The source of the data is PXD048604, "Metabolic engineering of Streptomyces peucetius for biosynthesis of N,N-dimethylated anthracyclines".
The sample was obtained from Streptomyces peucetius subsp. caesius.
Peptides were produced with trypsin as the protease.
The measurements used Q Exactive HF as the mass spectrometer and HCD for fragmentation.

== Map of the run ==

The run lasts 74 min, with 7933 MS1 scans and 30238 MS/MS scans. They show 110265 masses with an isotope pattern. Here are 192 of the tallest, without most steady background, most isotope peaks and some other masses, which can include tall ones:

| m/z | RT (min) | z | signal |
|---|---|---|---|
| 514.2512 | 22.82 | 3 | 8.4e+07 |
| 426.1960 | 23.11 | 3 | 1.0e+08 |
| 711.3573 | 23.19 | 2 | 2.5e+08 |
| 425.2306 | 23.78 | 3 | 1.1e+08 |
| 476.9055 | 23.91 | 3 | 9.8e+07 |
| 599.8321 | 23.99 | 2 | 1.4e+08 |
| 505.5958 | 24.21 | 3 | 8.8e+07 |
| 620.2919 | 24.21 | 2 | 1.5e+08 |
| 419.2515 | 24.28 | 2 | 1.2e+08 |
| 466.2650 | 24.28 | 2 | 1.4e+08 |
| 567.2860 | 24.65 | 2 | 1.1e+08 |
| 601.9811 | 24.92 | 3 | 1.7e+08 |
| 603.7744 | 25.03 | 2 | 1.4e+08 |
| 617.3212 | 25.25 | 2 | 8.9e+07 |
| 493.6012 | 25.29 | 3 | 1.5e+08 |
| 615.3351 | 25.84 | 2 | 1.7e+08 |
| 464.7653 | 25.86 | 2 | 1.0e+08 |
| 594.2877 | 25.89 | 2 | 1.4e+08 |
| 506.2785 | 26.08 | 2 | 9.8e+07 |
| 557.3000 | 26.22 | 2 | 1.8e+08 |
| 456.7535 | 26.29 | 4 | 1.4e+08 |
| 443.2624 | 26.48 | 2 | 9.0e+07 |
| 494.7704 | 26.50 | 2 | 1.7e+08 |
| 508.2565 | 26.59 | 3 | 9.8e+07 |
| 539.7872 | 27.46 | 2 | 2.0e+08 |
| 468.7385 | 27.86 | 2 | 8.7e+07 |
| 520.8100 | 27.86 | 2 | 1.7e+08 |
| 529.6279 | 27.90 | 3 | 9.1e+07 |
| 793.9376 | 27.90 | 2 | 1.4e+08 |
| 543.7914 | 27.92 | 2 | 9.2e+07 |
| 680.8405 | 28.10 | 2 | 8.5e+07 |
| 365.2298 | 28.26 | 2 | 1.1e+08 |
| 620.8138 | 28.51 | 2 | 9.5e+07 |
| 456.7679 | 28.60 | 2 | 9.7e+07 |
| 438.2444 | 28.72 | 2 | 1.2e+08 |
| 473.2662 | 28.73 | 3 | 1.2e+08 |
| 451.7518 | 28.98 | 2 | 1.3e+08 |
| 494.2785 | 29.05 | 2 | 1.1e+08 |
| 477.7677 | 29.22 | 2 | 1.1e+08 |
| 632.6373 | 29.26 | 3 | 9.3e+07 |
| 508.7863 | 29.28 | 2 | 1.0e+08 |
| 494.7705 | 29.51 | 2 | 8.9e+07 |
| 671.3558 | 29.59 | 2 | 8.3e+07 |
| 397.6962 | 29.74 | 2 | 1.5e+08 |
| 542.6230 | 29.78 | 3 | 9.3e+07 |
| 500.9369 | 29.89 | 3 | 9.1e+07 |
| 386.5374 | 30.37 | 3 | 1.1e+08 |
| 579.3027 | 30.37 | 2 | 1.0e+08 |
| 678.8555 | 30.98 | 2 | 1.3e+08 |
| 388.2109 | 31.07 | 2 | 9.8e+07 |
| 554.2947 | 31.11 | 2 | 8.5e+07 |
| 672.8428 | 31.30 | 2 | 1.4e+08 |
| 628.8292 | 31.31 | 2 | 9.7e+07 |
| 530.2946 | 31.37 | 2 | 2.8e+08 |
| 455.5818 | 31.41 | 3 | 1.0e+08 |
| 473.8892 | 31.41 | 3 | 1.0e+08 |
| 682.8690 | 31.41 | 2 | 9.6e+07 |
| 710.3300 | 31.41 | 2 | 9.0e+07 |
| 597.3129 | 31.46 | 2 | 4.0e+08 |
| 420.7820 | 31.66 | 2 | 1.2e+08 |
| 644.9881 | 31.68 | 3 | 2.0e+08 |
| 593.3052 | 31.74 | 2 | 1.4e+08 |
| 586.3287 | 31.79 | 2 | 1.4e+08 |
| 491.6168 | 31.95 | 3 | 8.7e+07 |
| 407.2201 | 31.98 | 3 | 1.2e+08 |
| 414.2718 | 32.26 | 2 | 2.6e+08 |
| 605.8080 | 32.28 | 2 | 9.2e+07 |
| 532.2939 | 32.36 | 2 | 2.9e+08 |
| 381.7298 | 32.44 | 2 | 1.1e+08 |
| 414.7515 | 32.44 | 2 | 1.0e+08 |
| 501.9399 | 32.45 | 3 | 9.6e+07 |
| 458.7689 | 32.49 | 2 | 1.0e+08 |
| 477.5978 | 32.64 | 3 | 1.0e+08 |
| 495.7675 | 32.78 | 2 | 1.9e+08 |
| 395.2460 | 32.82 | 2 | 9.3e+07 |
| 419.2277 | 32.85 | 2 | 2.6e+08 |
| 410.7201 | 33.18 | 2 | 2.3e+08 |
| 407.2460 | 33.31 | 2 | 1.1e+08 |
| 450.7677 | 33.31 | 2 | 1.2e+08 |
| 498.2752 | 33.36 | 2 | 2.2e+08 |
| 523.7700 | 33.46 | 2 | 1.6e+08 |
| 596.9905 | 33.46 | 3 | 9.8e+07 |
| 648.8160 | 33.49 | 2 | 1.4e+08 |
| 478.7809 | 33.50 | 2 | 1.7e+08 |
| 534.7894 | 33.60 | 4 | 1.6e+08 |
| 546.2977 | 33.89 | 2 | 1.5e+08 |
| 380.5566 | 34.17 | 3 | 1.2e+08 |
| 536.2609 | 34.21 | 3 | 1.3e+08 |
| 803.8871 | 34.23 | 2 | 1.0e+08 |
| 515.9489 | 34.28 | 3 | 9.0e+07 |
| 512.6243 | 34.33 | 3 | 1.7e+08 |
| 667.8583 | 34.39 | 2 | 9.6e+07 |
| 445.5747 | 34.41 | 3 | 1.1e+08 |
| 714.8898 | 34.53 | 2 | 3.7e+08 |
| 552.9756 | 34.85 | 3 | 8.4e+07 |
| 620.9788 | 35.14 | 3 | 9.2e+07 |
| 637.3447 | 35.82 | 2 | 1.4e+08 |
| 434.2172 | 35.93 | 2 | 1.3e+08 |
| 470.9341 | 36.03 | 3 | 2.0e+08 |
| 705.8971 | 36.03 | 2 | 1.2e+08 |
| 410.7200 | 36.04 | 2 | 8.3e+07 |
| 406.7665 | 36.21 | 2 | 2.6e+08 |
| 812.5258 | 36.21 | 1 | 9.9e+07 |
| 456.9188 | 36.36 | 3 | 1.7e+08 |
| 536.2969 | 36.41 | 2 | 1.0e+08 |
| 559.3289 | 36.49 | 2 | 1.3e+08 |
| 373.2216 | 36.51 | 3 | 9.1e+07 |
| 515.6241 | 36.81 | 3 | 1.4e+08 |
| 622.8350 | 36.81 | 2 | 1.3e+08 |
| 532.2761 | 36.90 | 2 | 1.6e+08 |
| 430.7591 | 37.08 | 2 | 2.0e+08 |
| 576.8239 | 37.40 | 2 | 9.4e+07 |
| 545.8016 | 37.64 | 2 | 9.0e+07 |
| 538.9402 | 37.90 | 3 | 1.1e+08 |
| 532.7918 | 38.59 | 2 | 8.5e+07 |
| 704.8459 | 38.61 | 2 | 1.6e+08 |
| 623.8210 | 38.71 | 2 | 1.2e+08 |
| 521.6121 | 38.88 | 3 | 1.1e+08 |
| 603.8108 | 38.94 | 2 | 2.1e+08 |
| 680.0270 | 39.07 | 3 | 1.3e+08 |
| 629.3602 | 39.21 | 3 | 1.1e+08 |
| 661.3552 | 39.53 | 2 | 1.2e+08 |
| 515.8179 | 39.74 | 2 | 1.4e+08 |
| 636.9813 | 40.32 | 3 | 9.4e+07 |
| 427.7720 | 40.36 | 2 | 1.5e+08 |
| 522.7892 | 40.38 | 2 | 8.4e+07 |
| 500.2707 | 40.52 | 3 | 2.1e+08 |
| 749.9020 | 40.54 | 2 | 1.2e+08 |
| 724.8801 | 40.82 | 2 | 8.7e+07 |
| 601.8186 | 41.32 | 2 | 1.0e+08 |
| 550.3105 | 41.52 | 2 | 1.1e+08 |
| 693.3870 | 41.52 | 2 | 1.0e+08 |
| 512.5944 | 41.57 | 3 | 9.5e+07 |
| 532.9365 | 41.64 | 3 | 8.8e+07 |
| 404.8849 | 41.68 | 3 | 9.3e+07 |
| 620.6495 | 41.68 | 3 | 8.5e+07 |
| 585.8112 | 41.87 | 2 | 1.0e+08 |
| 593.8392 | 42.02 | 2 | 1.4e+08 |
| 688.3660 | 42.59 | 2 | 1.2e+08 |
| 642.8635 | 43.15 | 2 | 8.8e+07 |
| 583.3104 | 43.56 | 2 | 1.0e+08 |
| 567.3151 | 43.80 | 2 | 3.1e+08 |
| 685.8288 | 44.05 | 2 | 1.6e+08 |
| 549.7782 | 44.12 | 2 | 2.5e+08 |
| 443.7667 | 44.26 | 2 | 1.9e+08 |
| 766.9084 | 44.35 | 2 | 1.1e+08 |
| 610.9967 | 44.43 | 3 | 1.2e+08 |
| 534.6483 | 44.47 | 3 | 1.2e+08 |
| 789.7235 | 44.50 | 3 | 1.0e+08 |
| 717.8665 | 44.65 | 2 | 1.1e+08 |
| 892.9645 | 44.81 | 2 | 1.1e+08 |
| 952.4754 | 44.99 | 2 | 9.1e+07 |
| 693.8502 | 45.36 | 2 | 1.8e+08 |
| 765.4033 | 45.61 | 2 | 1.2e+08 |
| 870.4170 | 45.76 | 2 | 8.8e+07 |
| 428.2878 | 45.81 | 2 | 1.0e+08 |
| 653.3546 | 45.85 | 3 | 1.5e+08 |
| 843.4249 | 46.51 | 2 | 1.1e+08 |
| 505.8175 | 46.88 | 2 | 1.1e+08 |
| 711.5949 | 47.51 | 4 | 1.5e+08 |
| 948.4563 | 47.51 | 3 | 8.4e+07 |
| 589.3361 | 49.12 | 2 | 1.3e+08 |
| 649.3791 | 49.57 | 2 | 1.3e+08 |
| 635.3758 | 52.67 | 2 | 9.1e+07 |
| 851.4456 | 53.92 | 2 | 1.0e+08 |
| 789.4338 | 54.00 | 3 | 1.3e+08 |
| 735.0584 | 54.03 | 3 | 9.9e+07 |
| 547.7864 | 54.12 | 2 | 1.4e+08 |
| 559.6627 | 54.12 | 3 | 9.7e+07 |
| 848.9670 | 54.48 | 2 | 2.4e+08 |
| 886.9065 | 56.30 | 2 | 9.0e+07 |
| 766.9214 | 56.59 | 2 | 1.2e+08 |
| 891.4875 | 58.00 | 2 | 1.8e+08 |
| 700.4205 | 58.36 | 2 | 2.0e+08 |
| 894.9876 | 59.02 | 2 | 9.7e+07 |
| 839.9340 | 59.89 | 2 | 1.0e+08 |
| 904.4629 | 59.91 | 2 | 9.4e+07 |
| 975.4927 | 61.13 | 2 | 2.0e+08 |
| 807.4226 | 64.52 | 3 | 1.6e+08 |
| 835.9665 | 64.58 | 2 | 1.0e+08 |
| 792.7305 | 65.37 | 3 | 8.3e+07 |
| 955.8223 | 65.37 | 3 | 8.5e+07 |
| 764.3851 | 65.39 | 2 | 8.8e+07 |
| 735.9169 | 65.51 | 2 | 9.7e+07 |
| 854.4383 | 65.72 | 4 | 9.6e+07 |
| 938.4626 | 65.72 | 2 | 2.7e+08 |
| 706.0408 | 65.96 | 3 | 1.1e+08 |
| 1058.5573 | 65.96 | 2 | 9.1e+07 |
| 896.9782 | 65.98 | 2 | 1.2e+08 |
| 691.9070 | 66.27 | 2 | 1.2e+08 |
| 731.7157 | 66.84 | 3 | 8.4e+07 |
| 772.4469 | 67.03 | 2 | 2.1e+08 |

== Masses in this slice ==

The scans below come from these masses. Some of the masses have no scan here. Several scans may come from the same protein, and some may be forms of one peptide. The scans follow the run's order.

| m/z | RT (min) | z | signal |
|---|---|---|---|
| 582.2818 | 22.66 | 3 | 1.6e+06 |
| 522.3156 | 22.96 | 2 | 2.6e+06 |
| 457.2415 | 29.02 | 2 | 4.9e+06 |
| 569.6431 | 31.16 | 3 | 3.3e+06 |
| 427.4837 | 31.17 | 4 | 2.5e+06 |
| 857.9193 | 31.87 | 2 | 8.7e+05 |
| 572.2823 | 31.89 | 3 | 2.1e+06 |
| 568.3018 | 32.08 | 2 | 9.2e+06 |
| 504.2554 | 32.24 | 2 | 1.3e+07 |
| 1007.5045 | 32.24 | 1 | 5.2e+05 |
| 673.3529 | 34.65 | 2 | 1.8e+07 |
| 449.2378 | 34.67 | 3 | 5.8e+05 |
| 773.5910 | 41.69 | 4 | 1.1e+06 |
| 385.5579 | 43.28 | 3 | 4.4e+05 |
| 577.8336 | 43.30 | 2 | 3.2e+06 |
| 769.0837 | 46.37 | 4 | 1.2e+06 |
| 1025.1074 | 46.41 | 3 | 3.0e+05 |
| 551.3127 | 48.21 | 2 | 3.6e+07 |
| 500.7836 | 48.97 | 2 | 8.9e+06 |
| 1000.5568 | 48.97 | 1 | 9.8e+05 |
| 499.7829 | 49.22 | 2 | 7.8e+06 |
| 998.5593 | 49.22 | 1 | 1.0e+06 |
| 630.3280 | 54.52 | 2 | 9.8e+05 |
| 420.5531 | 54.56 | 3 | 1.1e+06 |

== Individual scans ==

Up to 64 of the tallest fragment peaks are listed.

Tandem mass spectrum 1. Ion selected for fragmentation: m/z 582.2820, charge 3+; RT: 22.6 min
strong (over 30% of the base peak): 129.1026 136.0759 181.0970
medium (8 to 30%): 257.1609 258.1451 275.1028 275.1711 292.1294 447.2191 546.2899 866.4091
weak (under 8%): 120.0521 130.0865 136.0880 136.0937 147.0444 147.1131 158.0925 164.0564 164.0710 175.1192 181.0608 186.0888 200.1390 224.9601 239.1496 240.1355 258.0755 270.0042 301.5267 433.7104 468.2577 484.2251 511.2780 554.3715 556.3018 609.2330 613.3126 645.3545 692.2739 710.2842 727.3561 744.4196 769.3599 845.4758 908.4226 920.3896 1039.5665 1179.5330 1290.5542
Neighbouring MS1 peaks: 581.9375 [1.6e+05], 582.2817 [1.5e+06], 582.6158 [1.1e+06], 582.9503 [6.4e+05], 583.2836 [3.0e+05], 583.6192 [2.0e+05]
Suggested sequence: unknown

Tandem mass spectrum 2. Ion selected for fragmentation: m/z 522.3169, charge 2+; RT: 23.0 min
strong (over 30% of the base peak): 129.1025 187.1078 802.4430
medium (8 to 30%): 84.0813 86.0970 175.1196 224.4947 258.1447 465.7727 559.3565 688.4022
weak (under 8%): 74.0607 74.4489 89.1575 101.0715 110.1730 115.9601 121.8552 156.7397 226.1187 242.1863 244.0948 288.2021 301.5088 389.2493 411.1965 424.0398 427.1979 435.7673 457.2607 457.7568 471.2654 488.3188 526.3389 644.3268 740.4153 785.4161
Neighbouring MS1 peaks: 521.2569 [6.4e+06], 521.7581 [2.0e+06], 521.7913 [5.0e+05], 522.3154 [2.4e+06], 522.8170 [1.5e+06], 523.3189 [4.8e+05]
Suggested sequence: IKNEAVTIR
Chance of being right: 99%
Fragment annotation: 74.0607: Imm-T; 84.0813: Imm-K-NH3; 86.0970: Imm-L/I; 175.1196: y1; 242.1863: b2; 288.2021: y2; 389.2493: y3; 457.2607: y8-NH3(2+); 465.7727: y8(2+); 488.3188: y4; 559.3565: y5; 688.4022: y6; 785.4161: y7-NH3; 802.4430: y7

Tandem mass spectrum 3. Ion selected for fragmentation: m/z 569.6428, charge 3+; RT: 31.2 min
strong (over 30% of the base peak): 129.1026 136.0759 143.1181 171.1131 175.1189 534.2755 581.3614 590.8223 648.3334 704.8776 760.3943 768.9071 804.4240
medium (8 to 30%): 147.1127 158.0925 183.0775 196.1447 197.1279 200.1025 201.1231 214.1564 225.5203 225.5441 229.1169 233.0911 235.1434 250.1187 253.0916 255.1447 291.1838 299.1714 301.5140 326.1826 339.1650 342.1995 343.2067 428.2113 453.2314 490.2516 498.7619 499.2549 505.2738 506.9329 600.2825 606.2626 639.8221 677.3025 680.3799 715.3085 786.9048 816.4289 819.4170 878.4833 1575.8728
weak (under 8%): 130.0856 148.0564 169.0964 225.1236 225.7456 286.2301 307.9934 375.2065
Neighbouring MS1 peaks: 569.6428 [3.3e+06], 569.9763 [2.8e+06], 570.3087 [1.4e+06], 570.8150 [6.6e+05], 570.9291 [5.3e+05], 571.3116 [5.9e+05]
Suggested sequence: VAQIDLAYHDIHRR
Chance of being right: 99%
Source protein: Pup--protein ligase (pafA, A0ABY6I4L8)
Fragment annotation: 136.0759: Imm-Y; 143.1181: a2; 158.0925: y1-NH3; 171.1131: b2; 175.1189: y1; 200.1025: internal AQ; 201.1231: internal ID-CO; 229.1169: internal ID; 253.0916: internal HD; 291.1838: y4(2+); 299.1714: b3; 342.1995: internal IDL; 428.2113: internal AQID; 490.2516: y7-NH3(2+); 498.7619: y7(2+); 534.2755: y8(2+); 581.3614: y4; 590.8223: y9(2+); 639.8221: y10-NH3(2+); 648.3334: y10(2+); 704.8776: y11(2+); 760.3943: y12-NH3(2+); 768.9071: y12(2+); 804.4240: y13(2+); 816.4289: y6-NH3

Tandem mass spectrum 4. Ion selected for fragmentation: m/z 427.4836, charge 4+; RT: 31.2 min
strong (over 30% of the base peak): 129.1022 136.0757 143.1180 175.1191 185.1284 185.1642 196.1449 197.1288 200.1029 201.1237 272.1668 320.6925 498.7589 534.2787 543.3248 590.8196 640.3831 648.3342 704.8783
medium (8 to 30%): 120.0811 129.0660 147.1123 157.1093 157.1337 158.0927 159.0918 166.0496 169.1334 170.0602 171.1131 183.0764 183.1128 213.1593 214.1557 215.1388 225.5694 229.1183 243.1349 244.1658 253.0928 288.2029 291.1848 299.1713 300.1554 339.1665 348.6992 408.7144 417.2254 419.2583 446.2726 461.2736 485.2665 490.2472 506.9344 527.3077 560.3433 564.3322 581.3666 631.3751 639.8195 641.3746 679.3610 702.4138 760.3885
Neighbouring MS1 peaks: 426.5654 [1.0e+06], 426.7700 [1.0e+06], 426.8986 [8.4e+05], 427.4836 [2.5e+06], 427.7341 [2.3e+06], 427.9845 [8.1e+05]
Same neutral mass as scan 3, at another charge and at about the same time. Recurring here: scan 3's y1, y4, y4(2+), y7(2+), y8(2+), y9(2+), y10(2+) and y11(2+).
Suggested sequence: VAQIDLAYHDIHRR
Chance of being right: 99%
Source protein: Pup--protein ligase (pafA, A0ABY6I4L8)
Fragment annotation: 136.0757: Imm-Y; 143.1180: a2; 157.1093: y1-H2O; 157.1337: internal LA-CO; 158.0927: y1-NH3; 171.1131: b2; 175.1191: y1; 185.1284: internal LA; 200.1029: internal AQ; 201.1237: internal ID-CO; 229.1183: internal ID; 253.0928: internal HD; 291.1848: y4(2+); 299.1713: b3; 300.1554: internal DLA; 348.6992: y5(2+); 408.7144: y6-NH3(2+); 417.2254: y6(2+); 490.2472: y7-NH3(2+); 498.7589: y7(2+); 534.2787: y8(2+); 564.3322: y4-NH3; 581.3666: y4; 590.8196: y9(2+); 639.8195: y10-NH3(2+); 648.3342: y10(2+); 679.3610: y5-NH3; 704.8783: y11(2+); 760.3885: y12-NH3(2+)

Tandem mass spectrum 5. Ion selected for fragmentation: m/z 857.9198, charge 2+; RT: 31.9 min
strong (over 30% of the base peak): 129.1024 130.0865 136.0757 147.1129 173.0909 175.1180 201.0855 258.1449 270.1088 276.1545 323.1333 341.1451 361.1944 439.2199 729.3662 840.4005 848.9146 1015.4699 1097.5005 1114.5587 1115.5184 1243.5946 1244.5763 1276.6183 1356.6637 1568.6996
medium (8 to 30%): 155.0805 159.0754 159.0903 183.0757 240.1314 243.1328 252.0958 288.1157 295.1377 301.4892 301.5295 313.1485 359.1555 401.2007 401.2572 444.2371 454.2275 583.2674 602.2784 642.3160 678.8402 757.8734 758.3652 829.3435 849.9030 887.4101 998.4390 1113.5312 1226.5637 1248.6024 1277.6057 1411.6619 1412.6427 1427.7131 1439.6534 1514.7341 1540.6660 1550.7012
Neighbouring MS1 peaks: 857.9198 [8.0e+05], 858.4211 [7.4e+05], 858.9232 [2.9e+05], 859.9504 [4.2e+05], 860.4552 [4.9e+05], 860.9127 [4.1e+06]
Suggested sequence: EASALEVQREYYEK
Chance of being right: 99%
Source protein: Pup--protein ligase (pafA, A0ABY6I4L8)
Fragment annotation: 129.1024: y1-H2O; 130.0865: y1-NH3; 136.0757: Imm-Y; 147.1129: y1; 159.0754: internal AS; 173.0909: a2; 183.0757: b2-H2O; 201.0855: b2; 243.1328: internal LE; 258.1449: y2-H2O; 270.1088: b3-H2O; 276.1545: y2; 288.1157: b3; 341.1451: b4-H2O; 359.1555: b4; 401.2007: internal SALE; 439.2199: y3; 454.2275: b5-H2O; 583.2674: b6-H2O; 602.2784: y4; 678.8402: y10(2+); 757.8734: y12(2+); 848.9146: precursor-H2O(2+); 887.4101: y6; 998.4390: y7-NH3; 1015.4699: y7; 1097.5005: y8-NH3; 1113.5312: b10; 1114.5587: y8; 1226.5637: y9-NH3; 1243.5946: y9; 1276.6183: b11; 1356.6637: y10; 1427.7131: y11; 1439.6534: b12; 1514.7341: y12; 1550.7012: b13-H2O; 1568.6996: b13

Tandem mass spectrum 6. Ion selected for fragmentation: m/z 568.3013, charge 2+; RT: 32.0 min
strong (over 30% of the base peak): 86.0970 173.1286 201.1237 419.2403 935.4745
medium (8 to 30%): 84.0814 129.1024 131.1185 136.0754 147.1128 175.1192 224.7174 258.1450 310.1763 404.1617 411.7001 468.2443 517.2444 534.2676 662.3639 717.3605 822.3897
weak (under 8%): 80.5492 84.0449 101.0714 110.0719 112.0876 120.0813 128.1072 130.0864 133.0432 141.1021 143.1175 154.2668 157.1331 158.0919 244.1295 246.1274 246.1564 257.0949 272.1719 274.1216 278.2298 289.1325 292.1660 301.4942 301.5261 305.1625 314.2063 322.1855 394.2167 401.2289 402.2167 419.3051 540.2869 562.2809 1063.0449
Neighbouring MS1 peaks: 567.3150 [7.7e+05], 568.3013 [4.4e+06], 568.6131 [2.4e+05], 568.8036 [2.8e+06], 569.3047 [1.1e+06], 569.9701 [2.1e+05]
Suggested sequence: TVLC(cam)KDPFR
Chance of being right: 99%
Source protein: Pup--protein ligase (pafA, A0ABY6I4L8)
Fragment annotation: 84.0814: Imm-K-NH3; 86.0970: Imm-L/I; 112.0876: Imm-R-NH3; 120.0813: Imm-F; 133.0432: Imm-C(cam); 158.0919: y1-NH3; 173.1286: a2; 175.1192: y1; 201.1237: b2; 244.1295: internal KD; 246.1274: internal LC(cam)-CO; 274.1216: internal LC(cam); 289.1325: internal C(cam)K; 305.1625: y2-NH3; 314.2063: b3; 322.1855: y2; 401.2289: y3-H2O; 402.2167: y3-NH3; 404.1617: internal C(cam)KD; 411.7001: y6(2+); 419.2403: y3; 468.2443: y7(2+); 517.2444: y4-NH3; 534.2676: y4; 662.3639: y5; 717.3605: b6; 822.3897: y6; 935.4745: y7

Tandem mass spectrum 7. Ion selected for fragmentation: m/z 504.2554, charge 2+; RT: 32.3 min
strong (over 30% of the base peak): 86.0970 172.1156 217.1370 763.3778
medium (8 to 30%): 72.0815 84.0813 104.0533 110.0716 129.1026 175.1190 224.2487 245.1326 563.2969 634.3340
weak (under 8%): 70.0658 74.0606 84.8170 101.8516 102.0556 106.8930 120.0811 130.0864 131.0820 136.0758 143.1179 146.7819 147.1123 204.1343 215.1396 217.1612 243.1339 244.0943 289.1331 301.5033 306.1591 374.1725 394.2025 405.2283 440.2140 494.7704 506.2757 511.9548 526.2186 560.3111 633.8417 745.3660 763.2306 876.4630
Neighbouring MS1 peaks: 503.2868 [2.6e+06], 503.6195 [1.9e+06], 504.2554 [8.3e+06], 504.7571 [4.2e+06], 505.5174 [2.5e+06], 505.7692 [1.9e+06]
Suggested sequence: MIEAGTVMR
Chance of being right: 99%
Source protein: Pup--protein ligase (pafA, A0ABY6I4L8)
Fragment annotation: 72.0815: Imm-V; 74.0606: Imm-T; 86.0970: Imm-L/I; 102.0556: Imm-E; 104.0533: Imm-M; 175.1190: y1; 215.1396: internal IE-CO; 217.1370: a2; 243.1339: internal IE; 245.1326: b2; 289.1331: y2-NH3; 306.1591: y2; 374.1725: b3; 405.2283: y3; 506.2757: y4; 563.2969: y5; 634.3340: y6; 745.3660: y7-H2O; 763.3778: y7; 876.4630: y8

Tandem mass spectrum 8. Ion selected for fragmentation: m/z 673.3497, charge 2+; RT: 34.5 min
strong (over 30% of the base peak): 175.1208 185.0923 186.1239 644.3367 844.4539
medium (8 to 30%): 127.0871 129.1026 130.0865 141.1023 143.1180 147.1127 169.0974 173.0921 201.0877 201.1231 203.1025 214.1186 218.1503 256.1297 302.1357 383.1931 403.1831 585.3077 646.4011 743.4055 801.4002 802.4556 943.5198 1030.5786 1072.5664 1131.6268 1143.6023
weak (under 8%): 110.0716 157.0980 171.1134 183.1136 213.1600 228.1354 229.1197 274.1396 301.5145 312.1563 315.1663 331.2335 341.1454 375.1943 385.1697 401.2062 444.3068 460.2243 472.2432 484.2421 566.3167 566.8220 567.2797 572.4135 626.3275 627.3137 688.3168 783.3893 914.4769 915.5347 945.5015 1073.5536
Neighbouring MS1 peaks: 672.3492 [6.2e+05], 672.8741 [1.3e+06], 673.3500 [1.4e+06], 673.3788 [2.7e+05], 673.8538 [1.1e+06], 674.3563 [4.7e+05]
Suggested sequence: TTAEVTVPTVGDR
Chance of being right: 90%
Fragment annotation: 129.1026: internal VG-CO; 157.0980: internal VG; 173.0921: internal TA; 175.1208: y1; 183.1136: internal VT-H2O; 185.0923: b2-H2O; 201.0877: internal AE; 201.1231: internal VT; 203.1025: b2; 229.1197: internal EV; 256.1297: b3-H2O; 274.1396: b3; 302.1357: internal TAE; 385.1697: b4-H2O; 401.2062: internal TAEV; 403.1831: b4; 484.2421: b5-H2O; 626.3275: y6-H2O; 627.3137: y6-NH3; 644.3367: y6; 743.4055: y7; 844.4539: y8; 943.5198: y9; 1072.5664: y10; 1143.6023: y11

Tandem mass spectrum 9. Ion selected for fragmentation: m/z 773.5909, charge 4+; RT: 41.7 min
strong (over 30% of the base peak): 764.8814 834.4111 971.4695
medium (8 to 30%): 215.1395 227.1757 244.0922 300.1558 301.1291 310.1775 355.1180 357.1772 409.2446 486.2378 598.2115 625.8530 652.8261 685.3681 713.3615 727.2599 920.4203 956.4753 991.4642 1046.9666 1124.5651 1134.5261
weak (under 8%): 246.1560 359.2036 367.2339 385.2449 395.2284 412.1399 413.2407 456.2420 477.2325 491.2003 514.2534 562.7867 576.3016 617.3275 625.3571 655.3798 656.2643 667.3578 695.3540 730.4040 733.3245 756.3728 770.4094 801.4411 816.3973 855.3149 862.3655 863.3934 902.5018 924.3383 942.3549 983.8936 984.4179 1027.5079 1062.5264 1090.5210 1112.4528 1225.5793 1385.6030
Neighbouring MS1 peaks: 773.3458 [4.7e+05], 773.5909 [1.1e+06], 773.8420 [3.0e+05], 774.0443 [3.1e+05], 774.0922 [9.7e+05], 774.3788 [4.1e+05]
Suggested sequence: C(cam)GHGWEQSYEIEHHTDPAGEDFVVYK picked at isotope +1
Chance of being right: 99%
Fragment annotation: 310.1775: y2; 355.1180: b3; 409.2446: y3; 412.1399: b4; 491.2003: internal HHTD; 514.2534: y9(2+); 562.7867: y10(2+); 598.2115: b5; 655.3798: y5; 656.2643: b16(3+); 727.2599: b6; 770.4094: y6; 855.3149: b7; 863.3934: y15-H2O(2+); 920.4203: y16-NH3(2+); 924.3383: b8-H2O; 942.3549: b8; 956.4753: y8; 983.8936: b16(2+); 1027.5079: y9; 1124.5651: y10

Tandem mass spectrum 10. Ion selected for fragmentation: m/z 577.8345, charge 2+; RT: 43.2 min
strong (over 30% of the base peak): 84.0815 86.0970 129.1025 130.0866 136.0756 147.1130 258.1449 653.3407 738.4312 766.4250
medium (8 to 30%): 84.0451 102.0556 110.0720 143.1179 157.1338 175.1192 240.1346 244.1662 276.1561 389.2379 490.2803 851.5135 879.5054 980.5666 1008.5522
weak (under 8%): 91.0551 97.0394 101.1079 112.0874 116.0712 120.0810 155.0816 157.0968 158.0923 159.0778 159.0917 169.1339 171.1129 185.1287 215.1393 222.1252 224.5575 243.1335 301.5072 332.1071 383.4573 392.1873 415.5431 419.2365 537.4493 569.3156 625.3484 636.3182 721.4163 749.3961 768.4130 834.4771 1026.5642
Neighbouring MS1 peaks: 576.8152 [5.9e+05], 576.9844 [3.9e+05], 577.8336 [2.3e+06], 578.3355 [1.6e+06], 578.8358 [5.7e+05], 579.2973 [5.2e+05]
Suggested sequence: RGLYYLLEK
Chance of being right: 99%
Source protein: Pup--protein ligase (pafA, A0ABY6I4L8)
Fragment annotation: 84.0451: Imm-E-H2O; 84.0815: Imm-K-NH3; 86.0970: Imm-L/I; 101.1079: Imm-K; 102.0556: Imm-E; 112.0874: Imm-R-NH3; 129.1025: y1-H2O; 130.0866: y1-NH3; 136.0756: Imm-Y; 143.1179: internal GL-CO; 147.1130: y1; 171.1129: internal GL; 215.1393: internal LE-CO; 243.1335: internal LE; 258.1449: y2-H2O; 276.1561: y2; 389.2379: y3; 490.2803: b4; 569.3156: precursor-NH3(2+); 625.3484: a5; 636.3182: b5-NH3; 653.3407: b5; 738.4312: a6; 749.3961: b6-NH3; 766.4250: b6; 851.5135: a7; 879.5054: b7; 1008.5522: b8

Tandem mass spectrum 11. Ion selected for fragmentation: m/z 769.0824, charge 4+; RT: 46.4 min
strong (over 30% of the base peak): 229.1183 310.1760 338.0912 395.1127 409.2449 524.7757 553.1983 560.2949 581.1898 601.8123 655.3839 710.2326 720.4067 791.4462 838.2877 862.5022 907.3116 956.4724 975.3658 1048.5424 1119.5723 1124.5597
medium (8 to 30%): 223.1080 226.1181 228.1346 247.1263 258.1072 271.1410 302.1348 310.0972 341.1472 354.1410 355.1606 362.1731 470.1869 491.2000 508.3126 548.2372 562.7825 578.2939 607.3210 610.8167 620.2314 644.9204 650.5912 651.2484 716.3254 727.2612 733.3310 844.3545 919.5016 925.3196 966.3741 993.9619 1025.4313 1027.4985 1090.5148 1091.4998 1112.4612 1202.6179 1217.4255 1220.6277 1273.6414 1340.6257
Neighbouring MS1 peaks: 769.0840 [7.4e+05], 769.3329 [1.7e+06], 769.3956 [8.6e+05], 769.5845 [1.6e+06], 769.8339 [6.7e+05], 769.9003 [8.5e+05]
Suggested sequence: C(pyrocam)GHGWEQSYEIEHHTDPAGEDFVVYK
Chance of being right: 70%
Fragment annotation: 226.1181: internal PAG; 258.1072: internal EQ; 310.0972: a3; 310.1760: y2; 338.0912: b3; 341.1472: internal DPAG; 354.1410: internal HTD; 355.1606: internal PAGE; 362.1731: internal DFV; 395.1127: b4; 409.2449: y3; 470.1869: internal PAGED; 491.2000: internal HHTD; 508.3126: y4; 553.1983: a5; 562.7825: y10(2+); 581.1898: b5; 650.5912: b16(3+); 655.3839: y5; 710.2326: b6; 733.3310: y25(4+); 838.2877: b7; 907.3116: b8-H2O; 925.3196: b8; 956.4724: y8; 966.3741: b16-H2O(2+); 975.3658: b16(2+); 1027.4985: y9; 1124.5597: y10; 1217.4255: b10; 1340.6257: y12

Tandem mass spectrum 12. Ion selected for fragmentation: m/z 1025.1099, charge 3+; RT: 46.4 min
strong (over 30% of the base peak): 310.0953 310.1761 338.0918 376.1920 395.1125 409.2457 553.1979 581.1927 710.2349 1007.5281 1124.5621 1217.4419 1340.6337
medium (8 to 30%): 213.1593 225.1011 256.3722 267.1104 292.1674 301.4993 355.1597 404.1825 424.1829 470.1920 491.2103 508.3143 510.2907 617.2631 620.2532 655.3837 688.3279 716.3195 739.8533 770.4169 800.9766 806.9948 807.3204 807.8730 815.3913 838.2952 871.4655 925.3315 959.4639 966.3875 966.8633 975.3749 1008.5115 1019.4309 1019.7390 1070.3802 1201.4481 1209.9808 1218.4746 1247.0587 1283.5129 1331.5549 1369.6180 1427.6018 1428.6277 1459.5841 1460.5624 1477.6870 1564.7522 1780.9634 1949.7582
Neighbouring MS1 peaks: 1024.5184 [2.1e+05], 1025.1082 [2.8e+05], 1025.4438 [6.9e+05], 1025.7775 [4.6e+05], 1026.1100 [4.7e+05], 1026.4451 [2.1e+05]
Suggested sequence: C(pyrocam)GHGWEQSYEIEHHTDPAGEDFVVYK
Chance of being right: 70%
Fragment annotation: 267.1104: internal EH; 292.1674: y2-H2O; 310.0953: a3; 310.1761: y2; 338.0918: b3; 355.1597: internal PAGE; 395.1125: b4; 409.2457: y3; 470.1920: internal PAGED; 491.2103: internal EDFV; 508.3143: y4; 553.1979: a5; 581.1927: b5; 655.3837: y5; 710.2349: b6; 770.4169: y6; 807.8730: y14(2+); 838.2952: b7; 925.3315: b8; 966.3875: b16-H2O(2+); 966.8633: b16-NH3(2+); 975.3749: b16(2+); 1019.4309: precursor-NH3(3+); 1070.3802: b9-H2O; 1124.5621: y10; 1201.4481: b21-NH3(2+); 1209.9808: b21(2+); 1217.4419: b10; 1247.0587: y21(2+); 1283.5129: b22(2+); 1340.6337: y12; 1428.6277: y24-NH3(2+); 1459.5841: b12; 1477.6870: y13; 1949.7582: b16

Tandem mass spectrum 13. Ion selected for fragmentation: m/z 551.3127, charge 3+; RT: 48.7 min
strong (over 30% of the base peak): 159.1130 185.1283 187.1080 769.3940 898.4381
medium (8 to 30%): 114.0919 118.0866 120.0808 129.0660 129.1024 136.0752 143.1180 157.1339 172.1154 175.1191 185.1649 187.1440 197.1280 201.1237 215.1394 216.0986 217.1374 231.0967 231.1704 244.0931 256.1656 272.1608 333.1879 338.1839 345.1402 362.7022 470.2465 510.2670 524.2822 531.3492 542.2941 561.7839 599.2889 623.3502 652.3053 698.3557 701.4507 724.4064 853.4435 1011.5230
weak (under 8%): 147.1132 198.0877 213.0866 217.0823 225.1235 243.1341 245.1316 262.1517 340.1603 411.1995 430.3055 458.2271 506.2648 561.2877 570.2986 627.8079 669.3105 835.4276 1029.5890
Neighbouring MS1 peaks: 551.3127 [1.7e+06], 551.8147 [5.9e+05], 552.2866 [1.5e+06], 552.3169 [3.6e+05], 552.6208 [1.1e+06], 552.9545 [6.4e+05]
Suggested sequence: TNVGHLEGAAGITGLLK picked at isotope +1
Chance of being right: 90%
Fragment annotation: 129.1024: y1-H2O; 147.1132: y1; 187.1440: y3(2+); 198.0877: b2-H2O; 216.0986: b2; 430.3055: y4; 531.3492: y5; 701.4507: y7; 1029.5890: y11

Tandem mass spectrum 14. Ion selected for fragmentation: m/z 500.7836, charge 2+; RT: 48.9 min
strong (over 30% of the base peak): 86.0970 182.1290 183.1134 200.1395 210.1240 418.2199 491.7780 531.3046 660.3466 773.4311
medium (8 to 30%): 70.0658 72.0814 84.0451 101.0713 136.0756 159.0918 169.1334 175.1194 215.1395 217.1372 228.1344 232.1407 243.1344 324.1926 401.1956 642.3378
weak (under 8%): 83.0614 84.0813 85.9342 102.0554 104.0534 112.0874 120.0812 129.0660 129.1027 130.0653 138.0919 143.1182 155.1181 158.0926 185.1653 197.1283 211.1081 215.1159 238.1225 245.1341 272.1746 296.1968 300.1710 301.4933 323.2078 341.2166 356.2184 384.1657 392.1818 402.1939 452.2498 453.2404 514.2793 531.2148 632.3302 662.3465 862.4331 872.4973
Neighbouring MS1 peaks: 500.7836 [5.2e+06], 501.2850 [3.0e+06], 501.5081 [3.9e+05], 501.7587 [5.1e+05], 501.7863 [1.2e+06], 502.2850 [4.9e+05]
Suggested sequence: QVLELWGR
Chance of being right: 99%
Source protein: Pup--protein ligase (pafA, A0ABY6I4L8)
Fragment annotation: 72.0814: Imm-V; 84.0451: Imm-E-H2O; 86.0970: Imm-L/I; 101.0713: a1; 102.0554: Imm-E; 112.0874: Imm-R-NH3; 158.0926: y1-NH3; 159.0918: Imm-W; 175.1194: y1; 200.1395: a2; 210.1240: b2-H2O; 211.1081: b2-NH3; 215.1159: y2-NH3; 215.1395: internal LE-CO; 228.1344: b2; 232.1407: y2; 243.1344: internal LE; 272.1746: internal LW-CO; 300.1710: internal LW; 323.2078: b3-H2O; 324.1926: b3-NH3; 341.2166: b3; 356.2184: internal LEL; 401.1956: y3-NH3; 418.2199: y3; 452.2498: b4-H2O; 491.7780: precursor-H2O(2+); 514.2793: y4-NH3; 531.3046: y4; 642.3378: y5-H2O; 660.3466: y5; 773.4311: y6; 872.4973: y7

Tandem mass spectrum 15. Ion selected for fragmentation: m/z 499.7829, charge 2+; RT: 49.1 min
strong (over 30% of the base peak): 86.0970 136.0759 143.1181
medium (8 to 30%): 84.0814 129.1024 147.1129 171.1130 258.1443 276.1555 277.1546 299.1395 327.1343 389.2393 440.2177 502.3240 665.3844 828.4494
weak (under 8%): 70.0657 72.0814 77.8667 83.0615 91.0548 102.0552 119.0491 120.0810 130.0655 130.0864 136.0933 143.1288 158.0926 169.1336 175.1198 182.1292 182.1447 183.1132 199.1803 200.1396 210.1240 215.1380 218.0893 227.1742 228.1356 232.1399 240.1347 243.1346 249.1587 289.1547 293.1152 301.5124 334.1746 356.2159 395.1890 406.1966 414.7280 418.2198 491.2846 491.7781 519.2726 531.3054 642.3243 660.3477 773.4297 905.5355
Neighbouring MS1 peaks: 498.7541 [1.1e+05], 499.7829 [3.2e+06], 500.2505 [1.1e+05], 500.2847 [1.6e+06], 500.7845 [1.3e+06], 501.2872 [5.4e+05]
Relative to scan 10, the neutral mass is about 156.10 Da lighter. Shared peaks include that scan's y1, y2 and y3. Moved by the same mass: scan 10's b4 to 334.1746 (b3 here).
Suggested sequence: GLYYLLEK
Chance of being right: 99%
Source protein: Pup--protein ligase (pafA, A0ABY6I4L8)
Fragment annotation: 84.0814: Imm-K-NH3; 86.0970: Imm-L/I; 102.0552: Imm-E; 129.1024: y1-H2O; 130.0864: y1-NH3; 136.0759: Imm-Y; 143.1181: a2; 147.1129: y1; 171.1130: b2; 199.1803: internal LL-CO; 215.1380: internal LE-CO; 227.1742: internal LL; 243.1346: internal LE; 249.1587: internal LY-CO; 258.1443: y2-H2O; 276.1555: y2; 277.1546: internal LY; 299.1395: internal YY-CO; 327.1343: internal YY; 334.1746: b3; 356.2159: internal LLE; 389.2393: y3; 414.7280: y6(2+); 440.2177: internal LYY; 502.3240: y4; 665.3844: y5; 828.4494: y6

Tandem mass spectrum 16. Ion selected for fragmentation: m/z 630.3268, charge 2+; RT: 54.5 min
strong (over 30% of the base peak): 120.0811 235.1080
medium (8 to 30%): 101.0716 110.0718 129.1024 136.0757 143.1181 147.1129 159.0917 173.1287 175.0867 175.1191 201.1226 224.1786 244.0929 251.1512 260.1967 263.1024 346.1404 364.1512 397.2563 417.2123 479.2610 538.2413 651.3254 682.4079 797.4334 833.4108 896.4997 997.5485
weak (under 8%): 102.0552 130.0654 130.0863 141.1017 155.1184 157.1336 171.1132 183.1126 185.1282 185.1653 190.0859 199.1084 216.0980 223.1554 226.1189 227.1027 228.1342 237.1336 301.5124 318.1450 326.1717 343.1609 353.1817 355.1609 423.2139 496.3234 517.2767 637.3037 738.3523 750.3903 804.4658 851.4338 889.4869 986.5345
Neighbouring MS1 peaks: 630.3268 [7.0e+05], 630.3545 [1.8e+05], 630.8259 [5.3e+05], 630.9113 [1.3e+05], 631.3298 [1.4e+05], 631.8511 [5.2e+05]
Suggested sequence: DFTVDWVHLK
Chance of being right: 99%
Source protein: Pup--protein ligase (pafA, A0ABY6I4L8)
Fragment annotation: 110.0718: Imm-H; 120.0811: Imm-F; 129.1024: y1-H2O; 130.0863: y1-NH3; 147.1129: y1; 159.0917: Imm-W; 173.1287: internal TV-CO; 183.1126: internal TV-H2O; 201.1226: internal TV; 223.1554: internal HL-CO; 235.1080: a2; 237.1336: internal VH; 251.1512: internal HL; 260.1967: y2; 263.1024: b2; 346.1404: b3-H2O; 364.1512: b3; 397.2563: y3; 423.2139: internal WVH; 496.3234: y4; 538.2413: internal DWVH; 682.4079: y5; 797.4334: y6; 896.4997: y7; 997.5485: y8

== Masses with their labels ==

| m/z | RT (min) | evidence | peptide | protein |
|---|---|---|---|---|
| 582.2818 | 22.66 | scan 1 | unknown | - |
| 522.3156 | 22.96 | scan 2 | IKNEAVTIR | - |
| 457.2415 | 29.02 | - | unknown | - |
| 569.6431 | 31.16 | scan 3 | VAQIDLAYHDIHRR | pafA |
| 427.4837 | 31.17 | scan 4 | VAQIDLAYHDIHRR | pafA |
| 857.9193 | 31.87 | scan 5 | EASALEVQREYYEK | pafA |
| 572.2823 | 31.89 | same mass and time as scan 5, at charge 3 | EASALEVQREYYEK | pafA |
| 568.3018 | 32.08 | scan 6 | TVLC(cam)KDPFR | pafA |
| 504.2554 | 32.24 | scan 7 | MIEAGTVMR | pafA |
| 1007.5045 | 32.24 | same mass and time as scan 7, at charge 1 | MIEAGTVMR | pafA |
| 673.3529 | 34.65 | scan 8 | TTAEVTVPTVGDR | - |
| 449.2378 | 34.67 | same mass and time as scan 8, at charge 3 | TTAEVTVPTVGDR | - |
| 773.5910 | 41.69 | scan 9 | C(cam)GHGWEQSYEIEHHTDPAGEDFVVYK picked at isotope +1 | - |
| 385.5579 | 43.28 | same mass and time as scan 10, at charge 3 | RGLYYLLEK | pafA |
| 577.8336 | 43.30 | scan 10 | RGLYYLLEK | pafA |
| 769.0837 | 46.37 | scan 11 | C(pyrocam)GHGWEQSYEIEHHTDPAGEDFVVYK (uncertain) | - |
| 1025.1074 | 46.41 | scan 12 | C(pyrocam)GHGWEQSYEIEHHTDPAGEDFVVYK (uncertain) | - |
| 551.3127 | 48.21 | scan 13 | TNVGHLEGAAGITGLLK picked at isotope +1 | - |
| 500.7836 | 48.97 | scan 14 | QVLELWGR | pafA |
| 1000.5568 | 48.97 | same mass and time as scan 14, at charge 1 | QVLELWGR | pafA |
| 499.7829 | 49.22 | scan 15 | GLYYLLEK | pafA |
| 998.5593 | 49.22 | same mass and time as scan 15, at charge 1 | GLYYLLEK | pafA |
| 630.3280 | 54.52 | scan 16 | DFTVDWVHLK | pafA |
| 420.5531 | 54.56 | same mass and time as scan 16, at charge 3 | DFTVDWVHLK | pafA |

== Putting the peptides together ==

- Scans 3, 4, 5, 6, 7, 10, 14, 15 and 16: 8 peptides of Pup--protein ligase (pafA, A0ABY6I4L8). These scans cover residues 233-241, 272-285, 302-309, 351-373, 415-424 and 432-440 of its 453 residues.